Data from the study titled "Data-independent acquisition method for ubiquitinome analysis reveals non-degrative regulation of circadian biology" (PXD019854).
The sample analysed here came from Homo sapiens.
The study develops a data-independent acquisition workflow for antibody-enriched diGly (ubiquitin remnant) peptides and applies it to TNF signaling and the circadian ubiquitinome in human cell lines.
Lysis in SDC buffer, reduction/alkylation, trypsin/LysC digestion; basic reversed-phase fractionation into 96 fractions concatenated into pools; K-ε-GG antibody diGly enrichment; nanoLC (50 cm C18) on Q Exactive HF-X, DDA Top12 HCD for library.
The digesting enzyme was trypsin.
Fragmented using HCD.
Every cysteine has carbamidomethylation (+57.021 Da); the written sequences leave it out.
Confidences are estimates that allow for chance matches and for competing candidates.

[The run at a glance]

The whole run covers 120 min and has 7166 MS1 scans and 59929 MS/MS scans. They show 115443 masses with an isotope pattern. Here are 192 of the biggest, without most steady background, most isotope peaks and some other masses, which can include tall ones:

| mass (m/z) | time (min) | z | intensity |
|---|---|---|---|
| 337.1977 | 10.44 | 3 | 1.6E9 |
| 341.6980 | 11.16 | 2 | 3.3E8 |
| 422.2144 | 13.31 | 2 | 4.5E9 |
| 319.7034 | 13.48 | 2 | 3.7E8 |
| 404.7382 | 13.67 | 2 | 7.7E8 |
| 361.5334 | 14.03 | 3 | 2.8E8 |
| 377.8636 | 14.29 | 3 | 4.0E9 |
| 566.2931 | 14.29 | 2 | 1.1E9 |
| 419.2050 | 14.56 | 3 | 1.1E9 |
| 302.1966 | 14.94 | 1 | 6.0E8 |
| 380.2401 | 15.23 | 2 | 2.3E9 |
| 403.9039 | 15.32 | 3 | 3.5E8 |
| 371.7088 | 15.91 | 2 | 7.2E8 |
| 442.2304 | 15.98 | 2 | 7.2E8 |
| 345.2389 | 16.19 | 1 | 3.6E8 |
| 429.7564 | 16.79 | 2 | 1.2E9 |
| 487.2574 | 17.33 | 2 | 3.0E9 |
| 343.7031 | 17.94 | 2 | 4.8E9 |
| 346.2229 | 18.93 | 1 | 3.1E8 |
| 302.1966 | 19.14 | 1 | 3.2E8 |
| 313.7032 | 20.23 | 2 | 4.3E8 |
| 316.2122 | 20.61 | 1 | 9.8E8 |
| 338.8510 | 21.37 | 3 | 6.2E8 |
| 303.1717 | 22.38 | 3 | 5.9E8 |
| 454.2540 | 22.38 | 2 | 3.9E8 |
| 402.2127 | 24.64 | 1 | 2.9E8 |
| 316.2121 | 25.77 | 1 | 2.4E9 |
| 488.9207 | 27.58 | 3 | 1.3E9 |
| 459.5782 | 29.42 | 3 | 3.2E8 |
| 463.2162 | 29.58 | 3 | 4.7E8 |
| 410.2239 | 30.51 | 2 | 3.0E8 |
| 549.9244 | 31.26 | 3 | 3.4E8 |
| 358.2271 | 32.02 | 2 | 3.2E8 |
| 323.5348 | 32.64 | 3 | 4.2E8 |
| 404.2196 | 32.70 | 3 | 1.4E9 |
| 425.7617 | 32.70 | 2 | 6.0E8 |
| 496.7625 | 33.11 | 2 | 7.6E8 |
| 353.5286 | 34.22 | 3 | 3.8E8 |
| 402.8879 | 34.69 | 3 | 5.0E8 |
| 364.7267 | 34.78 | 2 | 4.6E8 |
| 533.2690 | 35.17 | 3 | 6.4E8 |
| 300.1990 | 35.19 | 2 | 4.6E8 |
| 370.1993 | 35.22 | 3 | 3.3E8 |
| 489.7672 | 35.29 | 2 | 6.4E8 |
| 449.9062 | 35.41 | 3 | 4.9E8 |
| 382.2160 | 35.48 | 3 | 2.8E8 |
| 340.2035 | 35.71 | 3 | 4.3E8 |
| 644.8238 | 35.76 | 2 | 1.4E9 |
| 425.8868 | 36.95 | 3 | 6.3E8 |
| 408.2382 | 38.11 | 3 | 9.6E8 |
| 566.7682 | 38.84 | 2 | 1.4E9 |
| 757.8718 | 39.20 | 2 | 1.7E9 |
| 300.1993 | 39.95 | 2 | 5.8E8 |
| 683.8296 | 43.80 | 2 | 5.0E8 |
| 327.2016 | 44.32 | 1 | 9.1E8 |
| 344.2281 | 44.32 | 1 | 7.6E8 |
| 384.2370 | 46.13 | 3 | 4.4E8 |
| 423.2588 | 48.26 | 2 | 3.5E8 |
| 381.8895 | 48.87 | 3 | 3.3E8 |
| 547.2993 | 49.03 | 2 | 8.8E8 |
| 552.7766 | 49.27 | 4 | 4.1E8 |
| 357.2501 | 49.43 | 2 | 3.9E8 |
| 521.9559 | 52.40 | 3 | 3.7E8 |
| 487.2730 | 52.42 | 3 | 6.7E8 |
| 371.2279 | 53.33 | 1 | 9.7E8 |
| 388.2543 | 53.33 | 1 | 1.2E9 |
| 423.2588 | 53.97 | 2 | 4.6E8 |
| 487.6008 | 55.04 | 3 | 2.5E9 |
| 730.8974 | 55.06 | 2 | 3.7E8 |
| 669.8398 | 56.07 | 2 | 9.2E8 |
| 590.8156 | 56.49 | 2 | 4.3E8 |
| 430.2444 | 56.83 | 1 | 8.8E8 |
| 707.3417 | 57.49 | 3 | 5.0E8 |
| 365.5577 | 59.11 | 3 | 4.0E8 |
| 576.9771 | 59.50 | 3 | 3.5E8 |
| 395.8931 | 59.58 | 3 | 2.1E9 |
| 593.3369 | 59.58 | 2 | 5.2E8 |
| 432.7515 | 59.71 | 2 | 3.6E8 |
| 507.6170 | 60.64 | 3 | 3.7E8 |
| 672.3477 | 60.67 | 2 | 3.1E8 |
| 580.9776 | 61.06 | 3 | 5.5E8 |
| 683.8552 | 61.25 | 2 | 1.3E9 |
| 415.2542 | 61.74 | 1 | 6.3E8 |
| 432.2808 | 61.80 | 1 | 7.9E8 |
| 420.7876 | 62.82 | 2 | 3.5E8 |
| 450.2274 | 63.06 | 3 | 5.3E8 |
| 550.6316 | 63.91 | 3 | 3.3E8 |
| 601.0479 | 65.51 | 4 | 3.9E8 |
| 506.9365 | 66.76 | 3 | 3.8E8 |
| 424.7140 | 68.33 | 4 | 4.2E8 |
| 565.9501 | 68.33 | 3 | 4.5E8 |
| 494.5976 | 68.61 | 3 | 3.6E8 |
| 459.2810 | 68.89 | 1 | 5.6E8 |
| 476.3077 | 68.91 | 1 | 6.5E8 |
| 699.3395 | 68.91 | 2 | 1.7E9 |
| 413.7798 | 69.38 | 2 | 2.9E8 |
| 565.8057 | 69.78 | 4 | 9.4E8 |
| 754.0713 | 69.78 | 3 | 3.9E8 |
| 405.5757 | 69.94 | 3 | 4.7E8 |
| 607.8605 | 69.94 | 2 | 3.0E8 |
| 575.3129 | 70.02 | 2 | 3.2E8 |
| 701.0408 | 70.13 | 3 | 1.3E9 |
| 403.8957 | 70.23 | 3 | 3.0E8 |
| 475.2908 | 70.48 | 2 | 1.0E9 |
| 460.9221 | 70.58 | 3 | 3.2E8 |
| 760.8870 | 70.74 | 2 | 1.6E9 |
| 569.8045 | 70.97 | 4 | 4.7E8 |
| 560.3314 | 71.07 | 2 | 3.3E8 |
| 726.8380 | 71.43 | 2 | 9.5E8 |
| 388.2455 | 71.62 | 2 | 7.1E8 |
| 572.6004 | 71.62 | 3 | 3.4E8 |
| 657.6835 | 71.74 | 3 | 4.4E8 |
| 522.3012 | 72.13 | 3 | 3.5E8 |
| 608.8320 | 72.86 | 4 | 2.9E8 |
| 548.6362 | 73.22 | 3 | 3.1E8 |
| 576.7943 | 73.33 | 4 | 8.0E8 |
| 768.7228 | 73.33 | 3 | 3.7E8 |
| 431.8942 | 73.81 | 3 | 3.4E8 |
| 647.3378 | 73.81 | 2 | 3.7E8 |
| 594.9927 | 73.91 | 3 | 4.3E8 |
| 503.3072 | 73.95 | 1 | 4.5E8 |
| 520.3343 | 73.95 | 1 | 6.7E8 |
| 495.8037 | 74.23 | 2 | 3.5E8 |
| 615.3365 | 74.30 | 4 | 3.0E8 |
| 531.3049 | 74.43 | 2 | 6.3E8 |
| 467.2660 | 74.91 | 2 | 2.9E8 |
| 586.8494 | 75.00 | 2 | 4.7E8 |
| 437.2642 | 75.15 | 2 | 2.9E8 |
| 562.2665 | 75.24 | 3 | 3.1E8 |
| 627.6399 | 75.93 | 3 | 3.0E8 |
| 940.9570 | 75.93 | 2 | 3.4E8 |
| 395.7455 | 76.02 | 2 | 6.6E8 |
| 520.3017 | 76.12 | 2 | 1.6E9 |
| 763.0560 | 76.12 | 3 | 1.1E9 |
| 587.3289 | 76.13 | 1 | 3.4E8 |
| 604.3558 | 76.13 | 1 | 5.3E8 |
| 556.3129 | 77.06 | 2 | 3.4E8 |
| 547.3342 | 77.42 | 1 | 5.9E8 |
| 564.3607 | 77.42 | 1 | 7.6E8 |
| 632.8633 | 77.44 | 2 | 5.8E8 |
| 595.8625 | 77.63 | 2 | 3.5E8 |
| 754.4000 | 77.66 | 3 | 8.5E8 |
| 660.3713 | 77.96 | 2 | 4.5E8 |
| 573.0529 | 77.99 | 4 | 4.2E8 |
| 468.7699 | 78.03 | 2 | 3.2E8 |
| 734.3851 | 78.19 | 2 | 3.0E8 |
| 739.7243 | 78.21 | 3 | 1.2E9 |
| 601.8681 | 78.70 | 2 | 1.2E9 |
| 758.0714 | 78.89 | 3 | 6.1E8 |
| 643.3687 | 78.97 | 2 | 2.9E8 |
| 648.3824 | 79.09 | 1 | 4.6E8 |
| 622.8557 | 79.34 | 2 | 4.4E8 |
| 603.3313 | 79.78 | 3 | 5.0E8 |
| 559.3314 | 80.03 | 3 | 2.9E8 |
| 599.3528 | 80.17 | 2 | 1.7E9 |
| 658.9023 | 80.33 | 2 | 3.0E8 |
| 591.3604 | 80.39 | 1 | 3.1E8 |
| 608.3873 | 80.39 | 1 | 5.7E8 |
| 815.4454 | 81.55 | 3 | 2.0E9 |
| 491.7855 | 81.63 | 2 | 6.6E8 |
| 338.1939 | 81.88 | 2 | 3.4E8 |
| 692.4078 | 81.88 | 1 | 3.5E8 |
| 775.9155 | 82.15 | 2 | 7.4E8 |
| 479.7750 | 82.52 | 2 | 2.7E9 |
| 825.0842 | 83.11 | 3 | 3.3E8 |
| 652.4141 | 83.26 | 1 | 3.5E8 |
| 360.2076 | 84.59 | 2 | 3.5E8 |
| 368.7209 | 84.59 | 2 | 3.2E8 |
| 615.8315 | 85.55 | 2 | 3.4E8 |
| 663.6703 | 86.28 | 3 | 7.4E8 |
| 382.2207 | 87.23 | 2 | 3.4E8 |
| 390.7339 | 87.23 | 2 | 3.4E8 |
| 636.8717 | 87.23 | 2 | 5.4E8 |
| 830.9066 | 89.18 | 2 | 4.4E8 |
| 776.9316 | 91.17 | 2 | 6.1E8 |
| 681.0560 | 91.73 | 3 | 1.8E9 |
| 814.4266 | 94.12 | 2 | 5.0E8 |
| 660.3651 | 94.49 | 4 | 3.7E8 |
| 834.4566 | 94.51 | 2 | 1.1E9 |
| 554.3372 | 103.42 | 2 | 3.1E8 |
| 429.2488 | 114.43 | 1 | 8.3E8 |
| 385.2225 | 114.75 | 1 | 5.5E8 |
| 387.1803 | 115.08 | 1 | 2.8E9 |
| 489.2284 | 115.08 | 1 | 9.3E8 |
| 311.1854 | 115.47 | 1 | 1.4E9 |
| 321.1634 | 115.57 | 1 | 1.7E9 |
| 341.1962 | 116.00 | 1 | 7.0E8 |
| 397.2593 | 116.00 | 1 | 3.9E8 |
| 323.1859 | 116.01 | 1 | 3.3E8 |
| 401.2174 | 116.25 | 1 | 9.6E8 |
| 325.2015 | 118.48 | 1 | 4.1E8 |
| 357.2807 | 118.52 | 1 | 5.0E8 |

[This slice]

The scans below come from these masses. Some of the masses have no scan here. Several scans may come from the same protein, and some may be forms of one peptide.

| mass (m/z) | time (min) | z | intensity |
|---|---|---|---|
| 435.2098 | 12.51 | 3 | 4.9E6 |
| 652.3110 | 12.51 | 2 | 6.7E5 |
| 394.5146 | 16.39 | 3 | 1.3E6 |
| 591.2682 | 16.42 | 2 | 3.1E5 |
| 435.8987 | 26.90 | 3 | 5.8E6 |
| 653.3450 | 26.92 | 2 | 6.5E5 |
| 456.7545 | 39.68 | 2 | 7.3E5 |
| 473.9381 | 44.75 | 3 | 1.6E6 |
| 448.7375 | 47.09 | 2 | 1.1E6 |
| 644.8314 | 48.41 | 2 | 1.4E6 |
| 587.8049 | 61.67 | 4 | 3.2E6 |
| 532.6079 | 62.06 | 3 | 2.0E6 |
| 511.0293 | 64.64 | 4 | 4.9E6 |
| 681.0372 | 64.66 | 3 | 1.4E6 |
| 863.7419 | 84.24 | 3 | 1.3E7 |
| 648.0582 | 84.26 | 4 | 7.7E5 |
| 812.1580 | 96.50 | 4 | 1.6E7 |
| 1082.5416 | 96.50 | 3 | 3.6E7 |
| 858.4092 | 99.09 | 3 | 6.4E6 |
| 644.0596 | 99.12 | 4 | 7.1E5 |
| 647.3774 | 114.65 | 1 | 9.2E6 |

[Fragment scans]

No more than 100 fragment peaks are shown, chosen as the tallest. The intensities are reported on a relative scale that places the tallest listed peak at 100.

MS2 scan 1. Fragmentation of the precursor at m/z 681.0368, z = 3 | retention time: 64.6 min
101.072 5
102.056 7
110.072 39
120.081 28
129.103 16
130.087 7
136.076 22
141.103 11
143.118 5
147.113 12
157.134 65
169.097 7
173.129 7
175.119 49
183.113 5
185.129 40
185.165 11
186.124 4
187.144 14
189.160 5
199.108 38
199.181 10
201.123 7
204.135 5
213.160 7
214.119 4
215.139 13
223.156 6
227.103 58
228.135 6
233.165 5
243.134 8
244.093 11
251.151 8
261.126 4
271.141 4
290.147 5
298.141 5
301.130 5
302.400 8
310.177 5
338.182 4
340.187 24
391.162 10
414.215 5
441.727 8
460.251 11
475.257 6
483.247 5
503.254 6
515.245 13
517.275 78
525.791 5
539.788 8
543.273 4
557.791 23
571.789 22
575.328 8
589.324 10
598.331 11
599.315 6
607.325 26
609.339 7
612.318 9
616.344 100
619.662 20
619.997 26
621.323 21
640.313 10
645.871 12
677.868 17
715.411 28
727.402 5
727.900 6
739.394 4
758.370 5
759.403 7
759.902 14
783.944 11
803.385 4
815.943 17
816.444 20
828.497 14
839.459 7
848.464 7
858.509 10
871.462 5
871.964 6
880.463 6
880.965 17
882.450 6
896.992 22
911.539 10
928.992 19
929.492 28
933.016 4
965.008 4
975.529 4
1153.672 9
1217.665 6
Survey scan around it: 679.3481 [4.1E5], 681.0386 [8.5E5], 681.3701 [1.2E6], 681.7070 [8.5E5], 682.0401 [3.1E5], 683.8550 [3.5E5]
Rank 1: IAPELYHK(gg)M(ox)LVVGGIDR
Assignment confidence: near certain
Source protein: Lysine--tRNA ligase (KARS1, Q15046)
Matched peaks: y1+ at 175.12; y2+ at 290.15; y4+ at 460.25; y5+ at 517.28; y6+ at 616.34; y7+ at 715.41; y8+ at 828.50; y9+ at 975.53; y10+ at 1217.67; y10++ at 609.34; y11++ at 677.87; y12++ at 759.40; y13++ at 815.94; y14++ at 880.46; y15++ at 928.99; y15+++ at 619.66; b2+ at 185.13; y6-H2O+ at 598.33; y6-NH3+ at 599.32; y9-CH4SO+ at 911.54; y10-CH4SO+ at 1153.67; y11-CH4SO++ at 645.87; y12-CH4SO++ at 727.40; y13-CH4SO++ at 783.94; y14-CH4SO++ at 848.46; y14-H2O++ at 871.46; y15-CH4SO++ at 896.99; a2+ at 157.13; int(VGG) at 214.12; int(GGI) at 228.14; int(APE) at 298.14; int(PEL) at 340.19; int(LYH) at 414.22; int(PELY) at 503.25; int(YHK(gg)) at 543.27; int(PELYH) at 640.31; int(PELYHK(gg)) at 882.45; E immonium at 102.06; H immonium at 110.07; Y immonium at 136.08; y15+++ M+1 at 620.00; y12-CH4SO++ M+1 at 727.90; y13++ M+1 at 816.44; y14-H2O++ M+1 at 871.96; y15++ M+1 at 929.49

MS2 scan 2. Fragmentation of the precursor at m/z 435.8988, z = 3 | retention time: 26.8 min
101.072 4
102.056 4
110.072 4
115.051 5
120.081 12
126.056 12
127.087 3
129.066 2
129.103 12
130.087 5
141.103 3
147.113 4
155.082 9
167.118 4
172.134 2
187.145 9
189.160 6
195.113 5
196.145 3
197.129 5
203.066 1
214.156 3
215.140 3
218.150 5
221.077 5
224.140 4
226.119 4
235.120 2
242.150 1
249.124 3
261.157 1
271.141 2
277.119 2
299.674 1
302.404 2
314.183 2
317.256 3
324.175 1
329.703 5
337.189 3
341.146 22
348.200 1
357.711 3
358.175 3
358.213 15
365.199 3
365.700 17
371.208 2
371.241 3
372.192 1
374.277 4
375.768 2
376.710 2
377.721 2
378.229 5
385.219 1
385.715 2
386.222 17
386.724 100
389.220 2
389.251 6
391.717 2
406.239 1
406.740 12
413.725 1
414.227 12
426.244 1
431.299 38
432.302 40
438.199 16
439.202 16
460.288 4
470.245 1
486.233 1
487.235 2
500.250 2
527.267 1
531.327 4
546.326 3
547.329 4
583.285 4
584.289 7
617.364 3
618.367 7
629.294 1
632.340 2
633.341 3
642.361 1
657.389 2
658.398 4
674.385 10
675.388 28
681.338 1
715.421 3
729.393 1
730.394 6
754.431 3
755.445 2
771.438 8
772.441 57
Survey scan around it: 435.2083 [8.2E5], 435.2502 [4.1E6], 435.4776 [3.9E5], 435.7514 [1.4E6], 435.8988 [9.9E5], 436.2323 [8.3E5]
Rank 1: QLFEEQAK(gg)AK
Assignment confidence: very likely
Source protein: Lysine--tRNA ligase (KARS1, Q15046)
Matched peaks: y1+ at 147.11; y2+ at 218.15; y3+ at 460.29; y4+ at 531.33; b2+ at 242.15; b3+ at 389.22; y1-H2O+ at 129.10; y1-NH3+ at 130.09; y5-NH3+ at 642.36; y6-H2O++ at 385.72; b2-H2O+ at 224.14; b3-H2O+ at 371.21; b3-NH3+ at 372.19; b4-H2O+ at 500.25; b5-H2O+ at 629.29; a1+ at 101.07; a2+ at 214.16; E immonium at 102.06; F immonium at 120.08

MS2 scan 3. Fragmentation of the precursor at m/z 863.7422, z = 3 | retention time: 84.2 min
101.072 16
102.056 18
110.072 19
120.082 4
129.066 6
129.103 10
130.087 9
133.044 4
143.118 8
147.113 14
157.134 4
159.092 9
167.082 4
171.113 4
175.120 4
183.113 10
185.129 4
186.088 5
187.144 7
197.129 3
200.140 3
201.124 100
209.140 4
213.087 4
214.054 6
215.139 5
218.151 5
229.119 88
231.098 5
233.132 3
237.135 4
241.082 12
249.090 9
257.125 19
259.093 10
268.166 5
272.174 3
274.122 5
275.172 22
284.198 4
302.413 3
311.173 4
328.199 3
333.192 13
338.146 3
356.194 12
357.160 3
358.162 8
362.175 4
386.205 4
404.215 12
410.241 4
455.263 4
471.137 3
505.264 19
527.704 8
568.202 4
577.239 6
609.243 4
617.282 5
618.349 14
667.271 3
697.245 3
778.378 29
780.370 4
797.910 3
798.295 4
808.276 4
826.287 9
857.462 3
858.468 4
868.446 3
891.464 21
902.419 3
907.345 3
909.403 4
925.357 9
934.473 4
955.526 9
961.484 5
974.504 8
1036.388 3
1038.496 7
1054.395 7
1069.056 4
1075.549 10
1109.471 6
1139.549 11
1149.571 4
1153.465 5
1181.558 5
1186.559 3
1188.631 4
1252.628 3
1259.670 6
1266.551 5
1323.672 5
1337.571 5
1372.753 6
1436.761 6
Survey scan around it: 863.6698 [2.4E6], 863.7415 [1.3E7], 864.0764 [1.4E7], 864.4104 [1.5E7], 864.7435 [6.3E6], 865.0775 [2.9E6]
Rank 1: VEEEDDAEHVLALTM(ox)LCLTEGAK
Assignment confidence: near certain
Source protein: Nucleoplasmin-3 (NPM3, O75607)
Matched peaks: y1+ at 147.11; y2+ at 218.15; y3+ at 275.17; y4+ at 404.22; y5+ at 505.26; y6+ at 618.35; y7+ at 778.38; y8+ at 891.46; y9+ at 1038.50; y10+ at 1139.55; y11+ at 1252.63; y12+ at 1323.67; y13+ at 1436.76; b2+ at 229.12; b3+ at 358.16; b9+ at 1054.40; b9++ at 527.70; b10+ at 1153.47; b10++ at 577.24; b11+ at 1266.55; y1-H2O+ at 129.10; y1-NH3+ at 130.09; y2-H2O+ at 200.14; y4-H2O+ at 386.21; y9-CH4SO+ at 974.50; y10-CH4SO+ at 1075.55; y11-CH4SO+ at 1188.63; y12-CH4SO+ at 1259.67; y13-CH4SO+ at 1372.75; b9-H2O+ at 1036.39; a2+ at 201.12; int(GA-CO) at 101.07; int(GA) at 129.07; int(LA-CO) at 157.13; int(LA) at 185.13; int(LT-CO) at 187.14; int(LT-H2O) at 197.13; int(HV-CO) at 209.14; int(TE-H2O) at 213.09; int(LT) at 215.14; int(TE) at 231.10; int(HV) at 237.14; int(EE-H2O) at 241.08; int(TM(ox)) at 249.09; int(EE) at 259.09; int(LC) at 274.12; int(VLA) at 284.20; int(AEH) at 338.15; int(LTM(ox)) at 362.18; E immonium at 102.06; H immonium at 110.07; C(cam) immonium at 133.04

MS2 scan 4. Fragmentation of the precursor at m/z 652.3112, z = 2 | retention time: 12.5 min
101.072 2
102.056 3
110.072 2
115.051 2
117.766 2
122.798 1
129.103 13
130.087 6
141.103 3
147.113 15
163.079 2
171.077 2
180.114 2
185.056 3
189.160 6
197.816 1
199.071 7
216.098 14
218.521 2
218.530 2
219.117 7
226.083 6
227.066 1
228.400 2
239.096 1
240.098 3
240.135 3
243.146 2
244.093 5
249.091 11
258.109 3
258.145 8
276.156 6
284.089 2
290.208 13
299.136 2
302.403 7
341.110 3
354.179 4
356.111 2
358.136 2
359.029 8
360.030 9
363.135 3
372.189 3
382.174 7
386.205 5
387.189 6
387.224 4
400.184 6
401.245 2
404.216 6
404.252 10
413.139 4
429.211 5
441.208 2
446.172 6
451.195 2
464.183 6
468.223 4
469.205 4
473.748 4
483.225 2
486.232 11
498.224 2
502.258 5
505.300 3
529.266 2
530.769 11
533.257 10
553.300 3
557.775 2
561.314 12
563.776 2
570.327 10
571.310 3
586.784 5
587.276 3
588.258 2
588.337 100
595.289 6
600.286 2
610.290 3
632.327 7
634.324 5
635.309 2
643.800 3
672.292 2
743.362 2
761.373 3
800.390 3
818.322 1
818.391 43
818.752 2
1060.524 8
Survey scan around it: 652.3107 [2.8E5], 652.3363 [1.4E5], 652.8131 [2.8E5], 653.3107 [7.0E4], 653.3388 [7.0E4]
Rank 1: NEK(gg)GEVEQEK
Assignment confidence: near certain
Source protein: Plasma membrane calcium-transporting ATPase 4 (ATP2B4, P23634)
Matched peaks: y1+ at 147.11; y2+ at 276.16; y3+ at 404.22; y4+ at 533.26; y5+ at 632.33; y6+ at 761.37; y7+ at 818.39; y8+ at 1060.52; y8++ at 530.77; y9++ at 595.29; b2+ at 244.09; b3+ at 486.23; b5+ at 672.29; y1-H2O+ at 129.10; y1-NH3+ at 130.09; y2-H2O+ at 258.15; y3-H2O+ at 386.21; y3-NH3+ at 387.19; y6-H2O+ at 743.36; b2-H2O+ at 226.08; b2-NH3+ at 227.07; b3-H2O+ at 468.22; b3-NH3+ at 469.21; a2+ at 216.10; parent-NH3++ at 643.80; int(EK(gg)G) at 429.21; Q immonium at 101.07; E immonium at 102.06

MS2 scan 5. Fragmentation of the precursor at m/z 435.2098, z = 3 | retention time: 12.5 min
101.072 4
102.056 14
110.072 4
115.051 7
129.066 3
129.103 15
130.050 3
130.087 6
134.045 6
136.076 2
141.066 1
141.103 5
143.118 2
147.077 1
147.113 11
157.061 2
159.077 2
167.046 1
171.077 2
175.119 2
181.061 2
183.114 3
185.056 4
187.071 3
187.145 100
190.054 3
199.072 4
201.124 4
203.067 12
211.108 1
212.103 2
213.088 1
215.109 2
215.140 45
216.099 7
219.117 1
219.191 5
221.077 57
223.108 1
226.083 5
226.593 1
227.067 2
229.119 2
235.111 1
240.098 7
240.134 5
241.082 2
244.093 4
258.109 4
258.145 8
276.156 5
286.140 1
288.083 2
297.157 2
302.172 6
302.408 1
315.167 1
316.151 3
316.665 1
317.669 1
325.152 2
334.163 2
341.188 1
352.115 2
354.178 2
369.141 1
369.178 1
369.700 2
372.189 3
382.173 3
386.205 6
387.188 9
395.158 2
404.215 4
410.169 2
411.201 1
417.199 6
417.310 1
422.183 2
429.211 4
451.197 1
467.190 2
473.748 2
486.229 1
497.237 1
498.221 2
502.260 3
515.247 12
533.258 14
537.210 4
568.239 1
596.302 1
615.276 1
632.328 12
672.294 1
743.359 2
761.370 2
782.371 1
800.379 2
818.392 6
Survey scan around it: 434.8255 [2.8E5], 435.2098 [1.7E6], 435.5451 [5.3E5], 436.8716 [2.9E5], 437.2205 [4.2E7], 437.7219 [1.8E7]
The same neutral mass as scan 4, at another charge and at about the same time. The peaks in common include that scan's b5+, y1+, y2+, y3+, y4+, y5+, y6+ and y7+.
Rank 1: NEK(gg)GEVEQEK
Assignment confidence: near certain
Source protein: Plasma membrane calcium-transporting ATPase 4 (ATP2B4, P23634)
Matched peaks: y1+ at 147.11; y2+ at 276.16; y3+ at 404.22; y4+ at 533.26; y5+ at 632.33; y5++ at 316.67; y6+ at 761.37; y7+ at 818.39; b2+ at 244.09; b3+ at 486.23; b5+ at 672.29; y1-H2O+ at 129.10; y1-NH3+ at 130.09; y2-H2O+ at 258.15; y3-H2O+ at 386.21; y3-NH3+ at 387.19; y4-H2O+ at 515.25; y6-H2O+ at 743.36; y7-H2O+ at 800.38; b2-H2O+ at 226.08; b2-NH3+ at 227.07; a2+ at 216.10; parent-H2O+++ at 429.21; int(GEV) at 286.14; Q immonium at 101.07; E immonium at 102.06

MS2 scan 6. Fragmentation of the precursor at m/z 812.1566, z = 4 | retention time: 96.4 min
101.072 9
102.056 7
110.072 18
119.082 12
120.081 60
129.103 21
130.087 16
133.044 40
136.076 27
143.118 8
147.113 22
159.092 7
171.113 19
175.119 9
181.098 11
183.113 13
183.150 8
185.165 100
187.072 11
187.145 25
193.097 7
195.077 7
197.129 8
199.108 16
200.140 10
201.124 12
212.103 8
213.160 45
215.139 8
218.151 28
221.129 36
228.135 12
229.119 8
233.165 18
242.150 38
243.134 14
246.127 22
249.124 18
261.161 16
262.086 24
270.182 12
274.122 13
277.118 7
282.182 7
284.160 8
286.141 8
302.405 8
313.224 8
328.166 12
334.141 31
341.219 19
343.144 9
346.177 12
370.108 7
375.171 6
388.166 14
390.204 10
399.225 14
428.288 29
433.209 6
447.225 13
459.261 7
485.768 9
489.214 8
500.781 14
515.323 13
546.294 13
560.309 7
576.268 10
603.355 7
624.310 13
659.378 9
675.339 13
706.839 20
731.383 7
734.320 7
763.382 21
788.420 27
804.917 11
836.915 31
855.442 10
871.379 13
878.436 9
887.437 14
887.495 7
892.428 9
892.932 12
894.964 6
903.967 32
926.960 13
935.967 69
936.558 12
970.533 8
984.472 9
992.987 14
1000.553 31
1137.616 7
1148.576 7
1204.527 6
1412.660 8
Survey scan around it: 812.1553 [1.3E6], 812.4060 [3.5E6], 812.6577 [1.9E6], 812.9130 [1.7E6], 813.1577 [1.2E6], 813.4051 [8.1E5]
Rank 1: LVGEFLEVTCINPTFICDHPQIM(ox)SPLAK
Assignment confidence: near certain
Source protein: Lysine--tRNA ligase (KARS1, Q15046)
Matched peaks: y1+ at 147.11; y2+ at 218.15; y4+ at 428.29; y5+ at 515.32; y9+ at 1000.55; y9++ at 500.78; y10+ at 1137.62; y12+ at 1412.66; y12++ at 706.84; y13++ at 763.38; y14++ at 836.92; y15++ at 887.44; y16++ at 935.97; y16+++ at 624.31; y17++ at 992.99; b2+ at 213.16; b3+ at 270.18; b4+ at 399.23; b5+ at 546.29; b6+ at 659.38; b7+ at 788.42; b8+ at 887.50; b10+ at 1148.58; y1-H2O+ at 129.10; y1-NH3+ at 130.09; y2-H2O+ at 200.14; y2-NH3+ at 201.12; y3-H2O+ at 313.22; y9-CH4SO+ at 936.56; y10-H2O++ at 560.31; y13-CH4SO++ at 731.38; y14-CH4SO++ at 804.92; y15-CH4SO++ at 855.44; y15-H2O++ at 878.44; y16-CH4SO++ at 903.97; y16-H2O++ at 926.96; y17-NH3++ at 984.47; b9-H2O+ at 970.53; a2+ at 185.17; int(PT-CO) at 171.11; int(PT-H2O) at 181.10; int(GE) at 187.07; int(PT) at 199.11; int(NP) at 212.10; int(LE-CO) at 215.14; int(TF-CO) at 221.13; int(IN) at 228.14; int(EV) at 229.12; int(FL-CO) at 233.17; int(QI) at 242.15; int(LE) at 243.13; int(CI-CO) at 246.13; int(TF) at 249.12; int(FL) at 261.16; int(TC) at 262.09; int(CI) at 274.12; int(EF) at 277.12; int(PLA) at 282.18; int(VGE) at 286.14; int(PTF-H2O) at 328.17; int(GEF) at 334.14; int(PTF) at 346.18; int(TCI) at 375.17; int(CIN) at 388.17; int(EFL) at 390.20; int(VGEF) at 433.21; int(GEFL) at 447.23; int(PTFI) at 459.26; int(TCIN) at 489.21; int(PTFICD) at 734.32; Q immonium at 101.07; E immonium at 102.06; H immonium at 110.07; F immonium at 120.08; C(cam) immonium at 133.04

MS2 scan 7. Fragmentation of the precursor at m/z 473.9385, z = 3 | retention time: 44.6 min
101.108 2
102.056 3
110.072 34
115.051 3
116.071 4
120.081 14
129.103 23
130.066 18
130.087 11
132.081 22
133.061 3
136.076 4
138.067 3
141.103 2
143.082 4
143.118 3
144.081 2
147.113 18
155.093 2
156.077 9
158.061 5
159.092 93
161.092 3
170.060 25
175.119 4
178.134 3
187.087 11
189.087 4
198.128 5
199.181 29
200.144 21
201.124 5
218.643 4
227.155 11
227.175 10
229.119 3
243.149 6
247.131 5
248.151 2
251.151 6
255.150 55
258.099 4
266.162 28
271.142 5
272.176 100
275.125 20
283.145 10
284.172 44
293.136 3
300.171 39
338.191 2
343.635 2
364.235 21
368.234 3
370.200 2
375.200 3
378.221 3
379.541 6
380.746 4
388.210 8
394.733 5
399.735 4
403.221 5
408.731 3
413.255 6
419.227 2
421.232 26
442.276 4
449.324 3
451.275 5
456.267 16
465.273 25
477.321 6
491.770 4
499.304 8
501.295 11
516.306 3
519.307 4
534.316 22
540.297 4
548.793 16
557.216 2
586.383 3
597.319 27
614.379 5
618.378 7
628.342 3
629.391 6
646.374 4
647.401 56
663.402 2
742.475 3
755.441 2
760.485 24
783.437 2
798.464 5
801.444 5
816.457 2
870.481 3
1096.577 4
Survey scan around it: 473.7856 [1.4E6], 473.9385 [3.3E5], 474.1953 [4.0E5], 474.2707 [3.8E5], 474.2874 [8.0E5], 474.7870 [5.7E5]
Rank 1: ILPPEK(gg)EGGLPR
Assignment confidence: near certain
Source protein: Plasma membrane calcium-transporting ATPase 4 (ATP2B4, P23634) (or a close relative)
Matched peaks: y1+ at 175.12; y4+ at 442.28; y5+ at 499.30; y6+ at 628.34; y7+ at 870.48; y9+ at 1096.58; y9++ at 548.79; y10++ at 597.32; b2+ at 227.18; y3-NH3+ at 368.23; a2+ at 199.18; E immonium at 102.06

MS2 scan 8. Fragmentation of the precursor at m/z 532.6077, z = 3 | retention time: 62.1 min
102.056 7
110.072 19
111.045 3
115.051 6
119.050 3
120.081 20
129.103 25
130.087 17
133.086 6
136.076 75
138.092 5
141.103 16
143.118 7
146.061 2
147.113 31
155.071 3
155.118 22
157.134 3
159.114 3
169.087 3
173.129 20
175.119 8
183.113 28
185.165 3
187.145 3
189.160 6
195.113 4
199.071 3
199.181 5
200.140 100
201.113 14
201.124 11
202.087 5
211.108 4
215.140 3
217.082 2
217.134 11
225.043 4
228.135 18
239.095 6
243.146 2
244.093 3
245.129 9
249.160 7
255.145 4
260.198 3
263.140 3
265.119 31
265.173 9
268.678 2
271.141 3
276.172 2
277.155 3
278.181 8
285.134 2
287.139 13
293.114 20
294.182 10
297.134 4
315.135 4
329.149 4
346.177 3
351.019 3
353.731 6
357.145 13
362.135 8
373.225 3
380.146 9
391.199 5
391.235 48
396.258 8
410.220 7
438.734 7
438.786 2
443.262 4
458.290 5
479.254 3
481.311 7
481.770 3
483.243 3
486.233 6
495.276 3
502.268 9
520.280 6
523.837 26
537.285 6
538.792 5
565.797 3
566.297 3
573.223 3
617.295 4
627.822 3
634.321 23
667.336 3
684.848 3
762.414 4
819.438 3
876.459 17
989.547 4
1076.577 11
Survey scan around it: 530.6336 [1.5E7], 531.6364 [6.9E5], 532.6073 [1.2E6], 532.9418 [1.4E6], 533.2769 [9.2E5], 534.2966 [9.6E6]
Rank 1: NLYESIK(gg)NEPFK
Assignment confidence: near certain
Source protein: Cytohesin-1 (CYTH1, Q15438) (or a close relative)
Matched peaks: y1+ at 147.11; y2+ at 294.18; y3+ at 391.24; y4+ at 520.28; y5+ at 634.32; y6+ at 876.46; y6++ at 438.73; y7+ at 989.55; y7++ at 495.28; y8+ at 1076.58; y8++ at 538.79; y10++ at 684.85; b2+ at 228.14; b3+ at 391.20; y1-H2O+ at 129.10; y1-NH3+ at 130.09; y2-H2O+ at 276.17; y2-NH3+ at 277.16; y3-H2O+ at 373.23; y4-H2O+ at 502.27; y5-NH3+ at 617.30; b2-NH3+ at 211.11; a2+ at 200.14; int(SI-CO) at 173.13; int(SI-H2O) at 183.11; int(ES-H2O) at 199.07; int(SI) at 201.12; int(ES) at 217.08; int(PF-CO) at 217.13; int(NE) at 244.09; int(PF) at 245.13; int(YE-CO) at 265.12; int(YE) at 293.11; int(YES-H2O) at 362.14; int(YES) at 380.15; int(SIK(gg)) at 443.26; int(K(gg)NE) at 486.23; E immonium at 102.06; F immonium at 120.08; Y immonium at 136.08

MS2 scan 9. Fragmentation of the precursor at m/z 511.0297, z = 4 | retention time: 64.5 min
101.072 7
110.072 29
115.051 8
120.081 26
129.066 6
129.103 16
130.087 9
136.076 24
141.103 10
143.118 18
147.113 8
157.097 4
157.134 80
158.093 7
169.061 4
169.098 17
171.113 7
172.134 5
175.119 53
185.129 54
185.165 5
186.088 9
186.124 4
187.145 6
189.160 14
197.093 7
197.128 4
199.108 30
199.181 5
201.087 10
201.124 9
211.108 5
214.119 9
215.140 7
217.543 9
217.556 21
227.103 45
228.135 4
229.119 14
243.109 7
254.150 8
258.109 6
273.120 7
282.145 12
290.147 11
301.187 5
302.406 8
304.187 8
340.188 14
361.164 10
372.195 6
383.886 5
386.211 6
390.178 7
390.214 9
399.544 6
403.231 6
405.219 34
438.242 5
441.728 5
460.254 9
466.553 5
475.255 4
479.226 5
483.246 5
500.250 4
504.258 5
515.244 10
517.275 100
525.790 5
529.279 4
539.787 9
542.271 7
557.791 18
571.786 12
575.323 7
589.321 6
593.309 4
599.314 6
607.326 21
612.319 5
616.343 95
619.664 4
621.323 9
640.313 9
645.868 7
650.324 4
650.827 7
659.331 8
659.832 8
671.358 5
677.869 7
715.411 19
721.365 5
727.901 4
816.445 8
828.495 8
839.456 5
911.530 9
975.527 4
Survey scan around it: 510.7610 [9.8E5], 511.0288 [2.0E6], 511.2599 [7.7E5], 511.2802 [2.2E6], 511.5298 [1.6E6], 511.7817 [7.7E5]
The same neutral mass as scan 1, at another charge and at about the same time. The peaks in common include scan 1's y4+, y5+, y6+, y7+, y8+, y9+, y11++ and y15+++.
Rank 1: IAPELYHK(gg)M(ox)LVVGGIDR
Assignment confidence: near certain
Source protein: Lysine--tRNA ligase (KARS1, Q15046)
Matched peaks: y1+ at 175.12; y2+ at 290.15; y3+ at 403.23; y4+ at 460.25; y5+ at 517.28; y6+ at 616.34; y7+ at 715.41; y8+ at 828.50; y9+ at 975.53; y11++ at 677.87; y15+++ at 619.66; b2+ at 185.13; y1-NH3+ at 158.09; y2-NH3+ at 273.12; y5-NH3+ at 500.25; y6-NH3+ at 599.31; y9-CH4SO+ at 911.53; y11-CH4SO++ at 645.87; a2+ at 157.13; int(GG) at 115.05; int(VG-CO) at 129.10; int(AP-CO) at 141.10; int(GI-CO) at 143.12; int(VG) at 157.10; int(AP) at 169.10; int(GI) at 171.11; int(PE-CO) at 199.11; int(ID-CO) at 201.12; int(VGG) at 214.12; int(PE) at 227.10; int(GGI) at 228.14; int(ID) at 229.12; int(PEL) at 340.19; int(K(gg)M(ox)) at 390.18; int(PELYH) at 640.31; H immonium at 110.07; Y immonium at 136.08

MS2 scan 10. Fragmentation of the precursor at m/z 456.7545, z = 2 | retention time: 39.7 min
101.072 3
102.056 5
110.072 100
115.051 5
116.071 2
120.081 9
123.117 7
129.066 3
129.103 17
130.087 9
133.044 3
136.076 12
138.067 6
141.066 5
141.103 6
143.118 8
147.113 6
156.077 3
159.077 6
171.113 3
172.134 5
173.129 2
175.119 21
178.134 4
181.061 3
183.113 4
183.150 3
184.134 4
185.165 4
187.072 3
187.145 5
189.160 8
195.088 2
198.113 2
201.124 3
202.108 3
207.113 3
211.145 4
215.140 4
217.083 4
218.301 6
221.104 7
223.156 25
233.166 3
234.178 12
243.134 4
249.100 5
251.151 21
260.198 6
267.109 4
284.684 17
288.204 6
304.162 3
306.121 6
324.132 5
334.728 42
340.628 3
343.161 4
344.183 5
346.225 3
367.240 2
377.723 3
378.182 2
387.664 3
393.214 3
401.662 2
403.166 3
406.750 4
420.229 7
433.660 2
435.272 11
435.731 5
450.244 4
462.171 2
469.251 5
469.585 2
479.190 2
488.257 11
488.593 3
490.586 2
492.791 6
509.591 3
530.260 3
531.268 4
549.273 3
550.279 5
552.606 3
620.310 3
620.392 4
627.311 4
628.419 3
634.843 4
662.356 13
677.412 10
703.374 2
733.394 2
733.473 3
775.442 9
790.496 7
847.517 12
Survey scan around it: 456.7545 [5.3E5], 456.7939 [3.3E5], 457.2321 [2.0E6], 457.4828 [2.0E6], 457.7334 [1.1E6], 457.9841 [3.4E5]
Rank 1: unidentified

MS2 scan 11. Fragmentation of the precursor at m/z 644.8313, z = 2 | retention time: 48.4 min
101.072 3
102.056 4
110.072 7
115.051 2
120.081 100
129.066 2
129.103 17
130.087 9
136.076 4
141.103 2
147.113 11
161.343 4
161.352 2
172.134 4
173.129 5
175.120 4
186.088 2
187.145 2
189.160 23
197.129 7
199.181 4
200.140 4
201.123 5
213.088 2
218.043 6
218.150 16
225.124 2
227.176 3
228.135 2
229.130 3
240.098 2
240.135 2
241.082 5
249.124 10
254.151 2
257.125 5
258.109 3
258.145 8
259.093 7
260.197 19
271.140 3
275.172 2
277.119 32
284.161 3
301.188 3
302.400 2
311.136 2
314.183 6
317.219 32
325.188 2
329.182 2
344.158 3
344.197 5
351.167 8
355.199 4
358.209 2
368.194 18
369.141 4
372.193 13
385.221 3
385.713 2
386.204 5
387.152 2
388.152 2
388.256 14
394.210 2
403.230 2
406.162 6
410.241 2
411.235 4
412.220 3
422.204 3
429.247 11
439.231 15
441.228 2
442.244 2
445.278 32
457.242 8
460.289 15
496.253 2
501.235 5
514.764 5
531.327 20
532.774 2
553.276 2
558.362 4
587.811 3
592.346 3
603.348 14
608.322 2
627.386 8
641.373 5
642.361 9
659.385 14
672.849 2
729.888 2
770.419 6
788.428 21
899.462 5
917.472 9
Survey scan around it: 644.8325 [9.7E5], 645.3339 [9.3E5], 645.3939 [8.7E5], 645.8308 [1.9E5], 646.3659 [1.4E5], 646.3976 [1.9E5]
Relative to scan 2, the neutral mass is about 17.03 Da lighter. Recurring here: scan 2's y1+, y2+, y3+ and y4+. Moved by the same mass: scan 2's b2+ to 225.12, b3+ to 372.19.
Rank 1: (pyro)-QLFEEQAK(gg)AK
Assignment confidence: near certain
Source protein: Lysine--tRNA ligase (KARS1, Q15046)
Matched peaks: y1+ at 147.11; y2+ at 218.15; y3+ at 460.29; y4+ at 531.33; y5+ at 659.39; y6+ at 788.43; y7+ at 917.47; y8++ at 532.77; b2+ at 225.12; b3+ at 372.19; b4+ at 501.24; y1-H2O+ at 129.10; y1-NH3+ at 130.09; y2-H2O+ at 200.14; y2-NH3+ at 201.12; y5-NH3+ at 642.36; y6-H2O+ at 770.42; y6-H2O++ at 385.71; y6-NH3++ at 386.20; y7-H2O+ at 899.46; a2+ at 197.13; a3+ at 344.20; int(EEQ-H2O) at 369.14; int(AK(gg)A) at 385.22; int(EEQ) at 387.15; int(FEE-H2O) at 388.15; int(FEE) at 406.16; int(QAK(gg)) at 442.24; Q immonium at 101.07; E immonium at 102.06; F immonium at 120.08

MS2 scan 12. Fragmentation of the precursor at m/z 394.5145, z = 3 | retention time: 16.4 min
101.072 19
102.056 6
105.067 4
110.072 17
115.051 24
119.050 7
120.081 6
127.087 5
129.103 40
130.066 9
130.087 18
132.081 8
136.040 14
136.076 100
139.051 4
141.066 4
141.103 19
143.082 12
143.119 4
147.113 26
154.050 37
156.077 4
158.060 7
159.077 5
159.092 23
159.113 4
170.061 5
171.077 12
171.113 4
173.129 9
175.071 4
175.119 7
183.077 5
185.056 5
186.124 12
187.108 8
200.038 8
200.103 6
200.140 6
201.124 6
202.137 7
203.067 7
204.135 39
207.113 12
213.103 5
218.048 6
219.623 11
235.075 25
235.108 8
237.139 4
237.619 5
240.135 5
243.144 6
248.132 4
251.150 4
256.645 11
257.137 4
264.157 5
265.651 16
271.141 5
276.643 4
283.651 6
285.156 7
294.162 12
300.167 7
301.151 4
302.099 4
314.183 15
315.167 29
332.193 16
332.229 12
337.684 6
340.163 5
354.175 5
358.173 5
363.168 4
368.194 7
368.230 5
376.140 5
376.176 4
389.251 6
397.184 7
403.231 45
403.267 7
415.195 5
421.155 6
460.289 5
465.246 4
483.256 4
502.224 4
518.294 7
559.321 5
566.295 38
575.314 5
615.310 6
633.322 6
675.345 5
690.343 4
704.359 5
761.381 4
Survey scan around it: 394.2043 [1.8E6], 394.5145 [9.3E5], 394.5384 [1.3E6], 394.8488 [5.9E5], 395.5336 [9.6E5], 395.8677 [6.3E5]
Rank 1: SM(ox)WADDAK(gg)K
Assignment confidence: very likely
Source protein: DNA polymerase eta (POLH, Q9Y253)
Matched peaks: y1+ at 147.11; y2+ at 389.25; y3+ at 460.29; y4+ at 575.31; y5+ at 690.34; y6+ at 761.38; b2+ at 235.08; b3+ at 421.16; y1-H2O+ at 129.10; y1-NH3+ at 130.09; b2-CH4SO+ at 171.08; W immonium at 159.09

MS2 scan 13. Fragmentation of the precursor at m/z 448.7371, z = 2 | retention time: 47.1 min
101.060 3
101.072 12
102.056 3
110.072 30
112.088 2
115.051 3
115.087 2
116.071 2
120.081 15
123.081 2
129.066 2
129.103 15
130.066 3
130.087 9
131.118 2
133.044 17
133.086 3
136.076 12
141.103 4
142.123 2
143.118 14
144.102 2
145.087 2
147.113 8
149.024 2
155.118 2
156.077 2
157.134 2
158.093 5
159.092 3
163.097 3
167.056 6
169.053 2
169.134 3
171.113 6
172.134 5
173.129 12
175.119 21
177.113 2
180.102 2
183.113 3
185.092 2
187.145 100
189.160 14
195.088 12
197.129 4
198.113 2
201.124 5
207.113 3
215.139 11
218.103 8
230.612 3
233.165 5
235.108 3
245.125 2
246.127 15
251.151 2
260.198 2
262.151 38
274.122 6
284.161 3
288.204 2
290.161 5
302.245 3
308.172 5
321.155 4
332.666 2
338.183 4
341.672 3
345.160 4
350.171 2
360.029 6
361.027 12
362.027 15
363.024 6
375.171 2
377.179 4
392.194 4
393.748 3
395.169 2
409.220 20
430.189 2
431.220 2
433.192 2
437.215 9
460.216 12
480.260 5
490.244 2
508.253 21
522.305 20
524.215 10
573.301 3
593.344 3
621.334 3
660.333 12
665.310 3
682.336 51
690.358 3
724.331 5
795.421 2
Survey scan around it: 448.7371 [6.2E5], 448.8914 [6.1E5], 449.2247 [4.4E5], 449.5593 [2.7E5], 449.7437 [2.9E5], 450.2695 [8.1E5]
Rank 1: TLCLAYR
Assignment confidence: toss-up
Next best: TICIAYR (toss-up); TLCIAYR (long shot)
Leucine and isoleucine cannot be told apart here.
Source protein: Plasma membrane calcium-transporting ATPase 4 (ATP2B4, P23634) (or a close relative)
Matched peaks, taking the likeliest candidate: y1+ at 175.12; y2+ at 338.18; y3+ at 409.22; y4+ at 522.31; y5+ at 682.34; y5++ at 341.67; y6+ at 795.42; b2+ at 215.14; b3+ at 375.17; y1-NH3+ at 158.09; y2-NH3+ at 321.16; y3-NH3+ at 392.19; y5-NH3+ at 665.31; b2-H2O+ at 197.13; a2+ at 187.15; int(CLA) at 345.16; R-NH3 immonium at 112.09; C(cam) immonium at 133.04; Y immonium at 136.08
Another precursor seems to contribute: HGLEAISIM(ox)DSR, 3+, precursor 448.89. Ions: b2+ at 195.09; y2+ at 262.15; b3+ at 308.17; y3+ at 377.18; b4+ at 437.22; b5+ at 508.25; y4+ at 524.22; b6+ at 621.33; y6+ at 724.33

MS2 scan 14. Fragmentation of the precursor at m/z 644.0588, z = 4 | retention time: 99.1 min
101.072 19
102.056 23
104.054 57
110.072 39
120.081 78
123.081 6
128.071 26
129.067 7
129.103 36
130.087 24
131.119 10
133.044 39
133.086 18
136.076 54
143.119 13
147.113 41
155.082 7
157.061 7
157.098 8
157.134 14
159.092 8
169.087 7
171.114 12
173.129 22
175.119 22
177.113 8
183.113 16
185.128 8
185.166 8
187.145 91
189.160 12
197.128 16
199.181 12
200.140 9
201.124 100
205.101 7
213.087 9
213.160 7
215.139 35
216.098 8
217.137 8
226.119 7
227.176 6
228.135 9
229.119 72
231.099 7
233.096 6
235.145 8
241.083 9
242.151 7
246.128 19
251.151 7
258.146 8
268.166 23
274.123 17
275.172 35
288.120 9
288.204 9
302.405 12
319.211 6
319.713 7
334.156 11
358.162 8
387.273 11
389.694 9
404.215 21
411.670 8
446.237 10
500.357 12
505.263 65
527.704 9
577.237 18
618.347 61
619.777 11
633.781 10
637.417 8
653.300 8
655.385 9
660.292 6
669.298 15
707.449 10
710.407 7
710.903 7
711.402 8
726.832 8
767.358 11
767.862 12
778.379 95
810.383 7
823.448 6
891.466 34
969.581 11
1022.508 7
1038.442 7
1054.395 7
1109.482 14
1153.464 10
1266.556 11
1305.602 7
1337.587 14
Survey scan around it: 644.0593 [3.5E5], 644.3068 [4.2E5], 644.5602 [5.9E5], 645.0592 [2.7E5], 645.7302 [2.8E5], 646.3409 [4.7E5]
Compared with scan 3, the neutral mass is about 16.00 Da lighter. Recurring here: that scan's b11+, y1+, y3+, y4+, y5+, y6+, y7+ and y8+. Moved by the same mass: scan 3's y9+ to 1022.51.
Rank 1: VEEEDDAEHVLALTMLCLTEGAK
Assignment confidence: near certain
Source protein: Nucleoplasmin-3 (NPM3, O75607)
Matched peaks: y1+ at 147.11; y3+ at 275.17; y4+ at 404.22; y5+ at 505.26; y6+ at 618.35; y7+ at 778.38; y7++ at 389.69; y8+ at 891.47; y8++ at 446.24; y9+ at 1022.51; b2+ at 229.12; b3+ at 358.16; b9+ at 1054.40; b9++ at 527.70; b10+ at 1153.46; b10++ at 577.24; b11+ at 1266.56; b11++ at 633.78; b12+ at 1337.59; b12++ at 669.30; y1-H2O+ at 129.10; y1-NH3+ at 130.09; y2-H2O+ at 200.14; y3-NH3+ at 258.15; b12-H2O++ at 660.29; b14-H2O++ at 767.36; a2+ at 201.12; int(GA-CO) at 101.07; int(GA) at 129.07; int(LA-CO) at 157.13; int(LA) at 185.13; int(VL-CO) at 185.17; int(LT-CO) at 187.15; int(LT-H2O) at 197.13; int(TM-CO) at 205.10; int(TE-H2O) at 213.09; int(VL) at 213.16; int(LT) at 215.14; int(TE) at 231.10; int(TM) at 233.10; int(LC-CO) at 246.13; int(LC) at 274.12; int(TEG) at 288.12; E immonium at 102.06; M immonium at 104.05; H immonium at 110.07; C(cam) immonium at 133.04; b14-H2O++ M+1 at 767.86

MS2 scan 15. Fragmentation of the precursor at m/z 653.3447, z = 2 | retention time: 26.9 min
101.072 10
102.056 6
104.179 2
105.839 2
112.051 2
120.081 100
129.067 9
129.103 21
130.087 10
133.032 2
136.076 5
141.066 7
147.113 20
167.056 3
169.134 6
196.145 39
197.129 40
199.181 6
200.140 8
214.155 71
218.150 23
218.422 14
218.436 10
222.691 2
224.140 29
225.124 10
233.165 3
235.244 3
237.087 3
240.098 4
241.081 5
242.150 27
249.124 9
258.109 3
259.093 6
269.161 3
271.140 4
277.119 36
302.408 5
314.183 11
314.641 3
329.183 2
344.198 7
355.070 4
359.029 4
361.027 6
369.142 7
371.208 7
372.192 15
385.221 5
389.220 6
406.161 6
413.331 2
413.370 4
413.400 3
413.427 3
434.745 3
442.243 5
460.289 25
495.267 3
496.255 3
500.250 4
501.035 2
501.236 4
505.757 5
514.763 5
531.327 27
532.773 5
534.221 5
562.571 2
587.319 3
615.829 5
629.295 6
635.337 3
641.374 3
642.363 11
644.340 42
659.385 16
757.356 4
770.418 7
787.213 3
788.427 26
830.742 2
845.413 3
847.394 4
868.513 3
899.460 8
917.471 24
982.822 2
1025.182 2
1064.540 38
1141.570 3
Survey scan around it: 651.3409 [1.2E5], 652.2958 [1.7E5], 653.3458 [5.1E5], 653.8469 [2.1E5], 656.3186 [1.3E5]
The same neutral mass as scan 2, in a different charge state and at about the same time. Shared peaks include that scan's b2+, b3+, y1+, y2+, y3+ and y4+.
Rank 1: QLFEEQAK(gg)AK
Assignment confidence: near certain
Source protein: Lysine--tRNA ligase (KARS1, Q15046)
Matched peaks: y1+ at 147.11; y2+ at 218.15; y3+ at 460.29; y4+ at 531.33; y5+ at 659.39; y6+ at 788.43; y7+ at 917.47; y8+ at 1064.54; y8++ at 532.77; b2+ at 242.15; b3+ at 389.22; y1-H2O+ at 129.10; y1-NH3+ at 130.09; y2-H2O+ at 200.14; y5-NH3+ at 642.36; y6-H2O+ at 770.42; y7-H2O+ at 899.46; b2-H2O+ at 224.14; b2-NH3+ at 225.12; b3-H2O+ at 371.21; b3-NH3+ at 372.19; b4-H2O+ at 500.25; b4-NH3+ at 501.24; b5-H2O+ at 629.30; b6-H2O+ at 757.36; b9-H2O+ at 1141.57; a1+ at 101.07; a2+ at 214.16; parent-H2O++ at 644.34; int(EQ-H2O) at 240.10; int(EE-H2O) at 241.08; int(FE-CO) at 249.12; int(EQ) at 258.11; int(EE) at 259.09; int(FE) at 277.12; int(AK(gg)) at 314.18; int(AK(gg)A) at 385.22; int(FEE) at 406.16; int(QAK(gg)) at 442.24; int(FEEQ) at 534.22; E immonium at 102.06; F immonium at 120.08

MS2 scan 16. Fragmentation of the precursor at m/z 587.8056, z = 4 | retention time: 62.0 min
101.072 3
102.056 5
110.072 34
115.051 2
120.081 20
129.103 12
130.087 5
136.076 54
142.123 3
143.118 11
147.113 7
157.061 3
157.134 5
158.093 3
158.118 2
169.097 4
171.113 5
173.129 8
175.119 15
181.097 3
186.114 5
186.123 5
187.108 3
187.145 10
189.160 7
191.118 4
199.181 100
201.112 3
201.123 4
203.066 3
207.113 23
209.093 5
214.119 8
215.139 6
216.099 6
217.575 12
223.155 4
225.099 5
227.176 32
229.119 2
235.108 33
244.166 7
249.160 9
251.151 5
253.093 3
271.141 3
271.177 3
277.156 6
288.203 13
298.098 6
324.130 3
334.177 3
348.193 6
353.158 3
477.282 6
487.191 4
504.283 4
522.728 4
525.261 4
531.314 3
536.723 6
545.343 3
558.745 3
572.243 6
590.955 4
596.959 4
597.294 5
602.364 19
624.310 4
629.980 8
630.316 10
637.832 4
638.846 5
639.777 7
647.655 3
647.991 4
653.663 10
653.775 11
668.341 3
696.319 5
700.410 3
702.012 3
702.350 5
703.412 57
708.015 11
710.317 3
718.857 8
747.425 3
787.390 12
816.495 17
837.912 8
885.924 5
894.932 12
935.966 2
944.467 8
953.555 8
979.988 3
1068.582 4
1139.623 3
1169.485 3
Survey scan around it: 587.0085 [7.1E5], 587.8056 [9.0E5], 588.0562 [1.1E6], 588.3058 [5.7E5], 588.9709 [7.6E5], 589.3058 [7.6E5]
Rank 1: LLYAVNTHCHADHITGSGLLR
Assignment confidence: near certain
Source protein: Persulfide dioxygenase ETHE1, mitochondrial (ETHE1, O95571)
Matched peaks: y1+ at 175.12; y2+ at 288.20; y5+ at 545.34; y6+ at 602.36; y7+ at 703.41; y8+ at 816.50; y9+ at 953.56; y9++ at 477.28; y10+ at 1068.58; y11+ at 1139.62; y12++ at 638.85; y13++ at 718.86; y14++ at 787.39; y14+++ at 525.26; y15++ at 837.91; y16++ at 894.93; y16+++ at 596.96; y17++ at 944.47; y17+++ at 629.98; y18++ at 979.99; y18+++ at 653.66; y19+++ at 708.02; b2+ at 227.18; y1-NH3+ at 158.09; y2-NH3+ at 271.18; y16-H2O++ at 885.92; a2+ at 199.18; int(AV-CO) at 143.12; int(AV) at 171.11; int(VN-CO) at 186.12; int(IT-CO) at 187.15; int(YA-CO) at 207.11; int(VN) at 214.12; int(IT) at 215.14; int(NT) at 216.10; int(HI-CO) at 223.16; int(DH-CO) at 225.10; int(YA) at 235.11; int(LY-CO) at 249.16; int(HI) at 251.15; int(DH) at 253.09; int(LY) at 277.16; int(HC) at 298.10; int(HAD) at 324.13; int(YAV) at 334.18; int(LYA) at 348.19; int(NTH) at 353.16; H immonium at 110.07; Y immonium at 136.08; y16+++ M+1 at 597.29; y17+++ M+1 at 630.32

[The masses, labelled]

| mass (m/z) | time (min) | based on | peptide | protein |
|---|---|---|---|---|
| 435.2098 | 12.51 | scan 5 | NEK(gg)GEVEQEK | ATP2B4 |
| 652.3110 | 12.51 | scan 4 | NEK(gg)GEVEQEK | ATP2B4 |
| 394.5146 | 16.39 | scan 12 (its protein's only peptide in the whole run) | SM(ox)WADDAK(gg)K | POLH (rests on one peptide) |
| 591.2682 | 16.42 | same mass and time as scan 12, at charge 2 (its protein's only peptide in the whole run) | SM(ox)WADDAK(gg)K | POLH (rests on one peptide) |
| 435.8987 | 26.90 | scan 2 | QLFEEQAK(gg)AK | KARS1 |
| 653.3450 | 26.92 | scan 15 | QLFEEQAK(gg)AK | KARS1 |
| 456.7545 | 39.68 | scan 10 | unassigned | - |
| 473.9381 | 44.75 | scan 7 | ILPPEK(gg)EGGLPR | ATP2B4 (or a close relative) |
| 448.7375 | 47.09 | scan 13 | TLCLAYR (I or L uncertain) | ATP2B4 (or a close relative) |
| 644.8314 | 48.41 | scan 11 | (pyro)-QLFEEQAK(gg)AK | KARS1 |
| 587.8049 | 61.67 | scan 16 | LLYAVNTHCHADHITGSGLLR | ETHE1 |
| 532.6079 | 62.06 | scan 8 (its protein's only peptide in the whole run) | NLYESIK(gg)NEPFK | CYTH1 (or a close relative) (rests on one peptide) |
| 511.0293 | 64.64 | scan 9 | IAPELYHK(gg)M(ox)LVVGGIDR | KARS1 |
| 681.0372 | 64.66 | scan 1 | IAPELYHK(gg)M(ox)LVVGGIDR | KARS1 |
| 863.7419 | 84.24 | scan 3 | VEEEDDAEHVLALTM(ox)LCLTEGAK | NPM3 |
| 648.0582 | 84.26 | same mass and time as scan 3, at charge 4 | VEEEDDAEHVLALTM(ox)LCLTEGAK | NPM3 |
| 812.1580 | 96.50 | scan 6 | LVGEFLEVTCINPTFICDHPQIM(ox)SPLAK | KARS1 |
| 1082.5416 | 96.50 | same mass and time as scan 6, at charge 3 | LVGEFLEVTCINPTFICDHPQIM(ox)SPLAK | KARS1 |
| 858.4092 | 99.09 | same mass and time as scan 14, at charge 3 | VEEEDDAEHVLALTMLCLTEGAK | NPM3 |
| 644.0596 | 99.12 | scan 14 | VEEEDDAEHVLALTMLCLTEGAK | NPM3 |
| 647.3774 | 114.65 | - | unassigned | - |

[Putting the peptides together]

- Scans 1, 2, 6, 9, 11 and 15: 3 peptides of Lysine--tRNA ligase (KARS1, Q15046). These scans cover residues 298-314, 447-474 and 510-519 of its 597 residues.
- Scans 4, 5, 7 and 13: 3 peptides of Plasma membrane calcium-transporting ATPase 4 (ATP2B4, P23634). These scans cover residues 518-529, 637-643 and 733-742 of its 1241 residues. 2 of the peptides could also come from a close relative.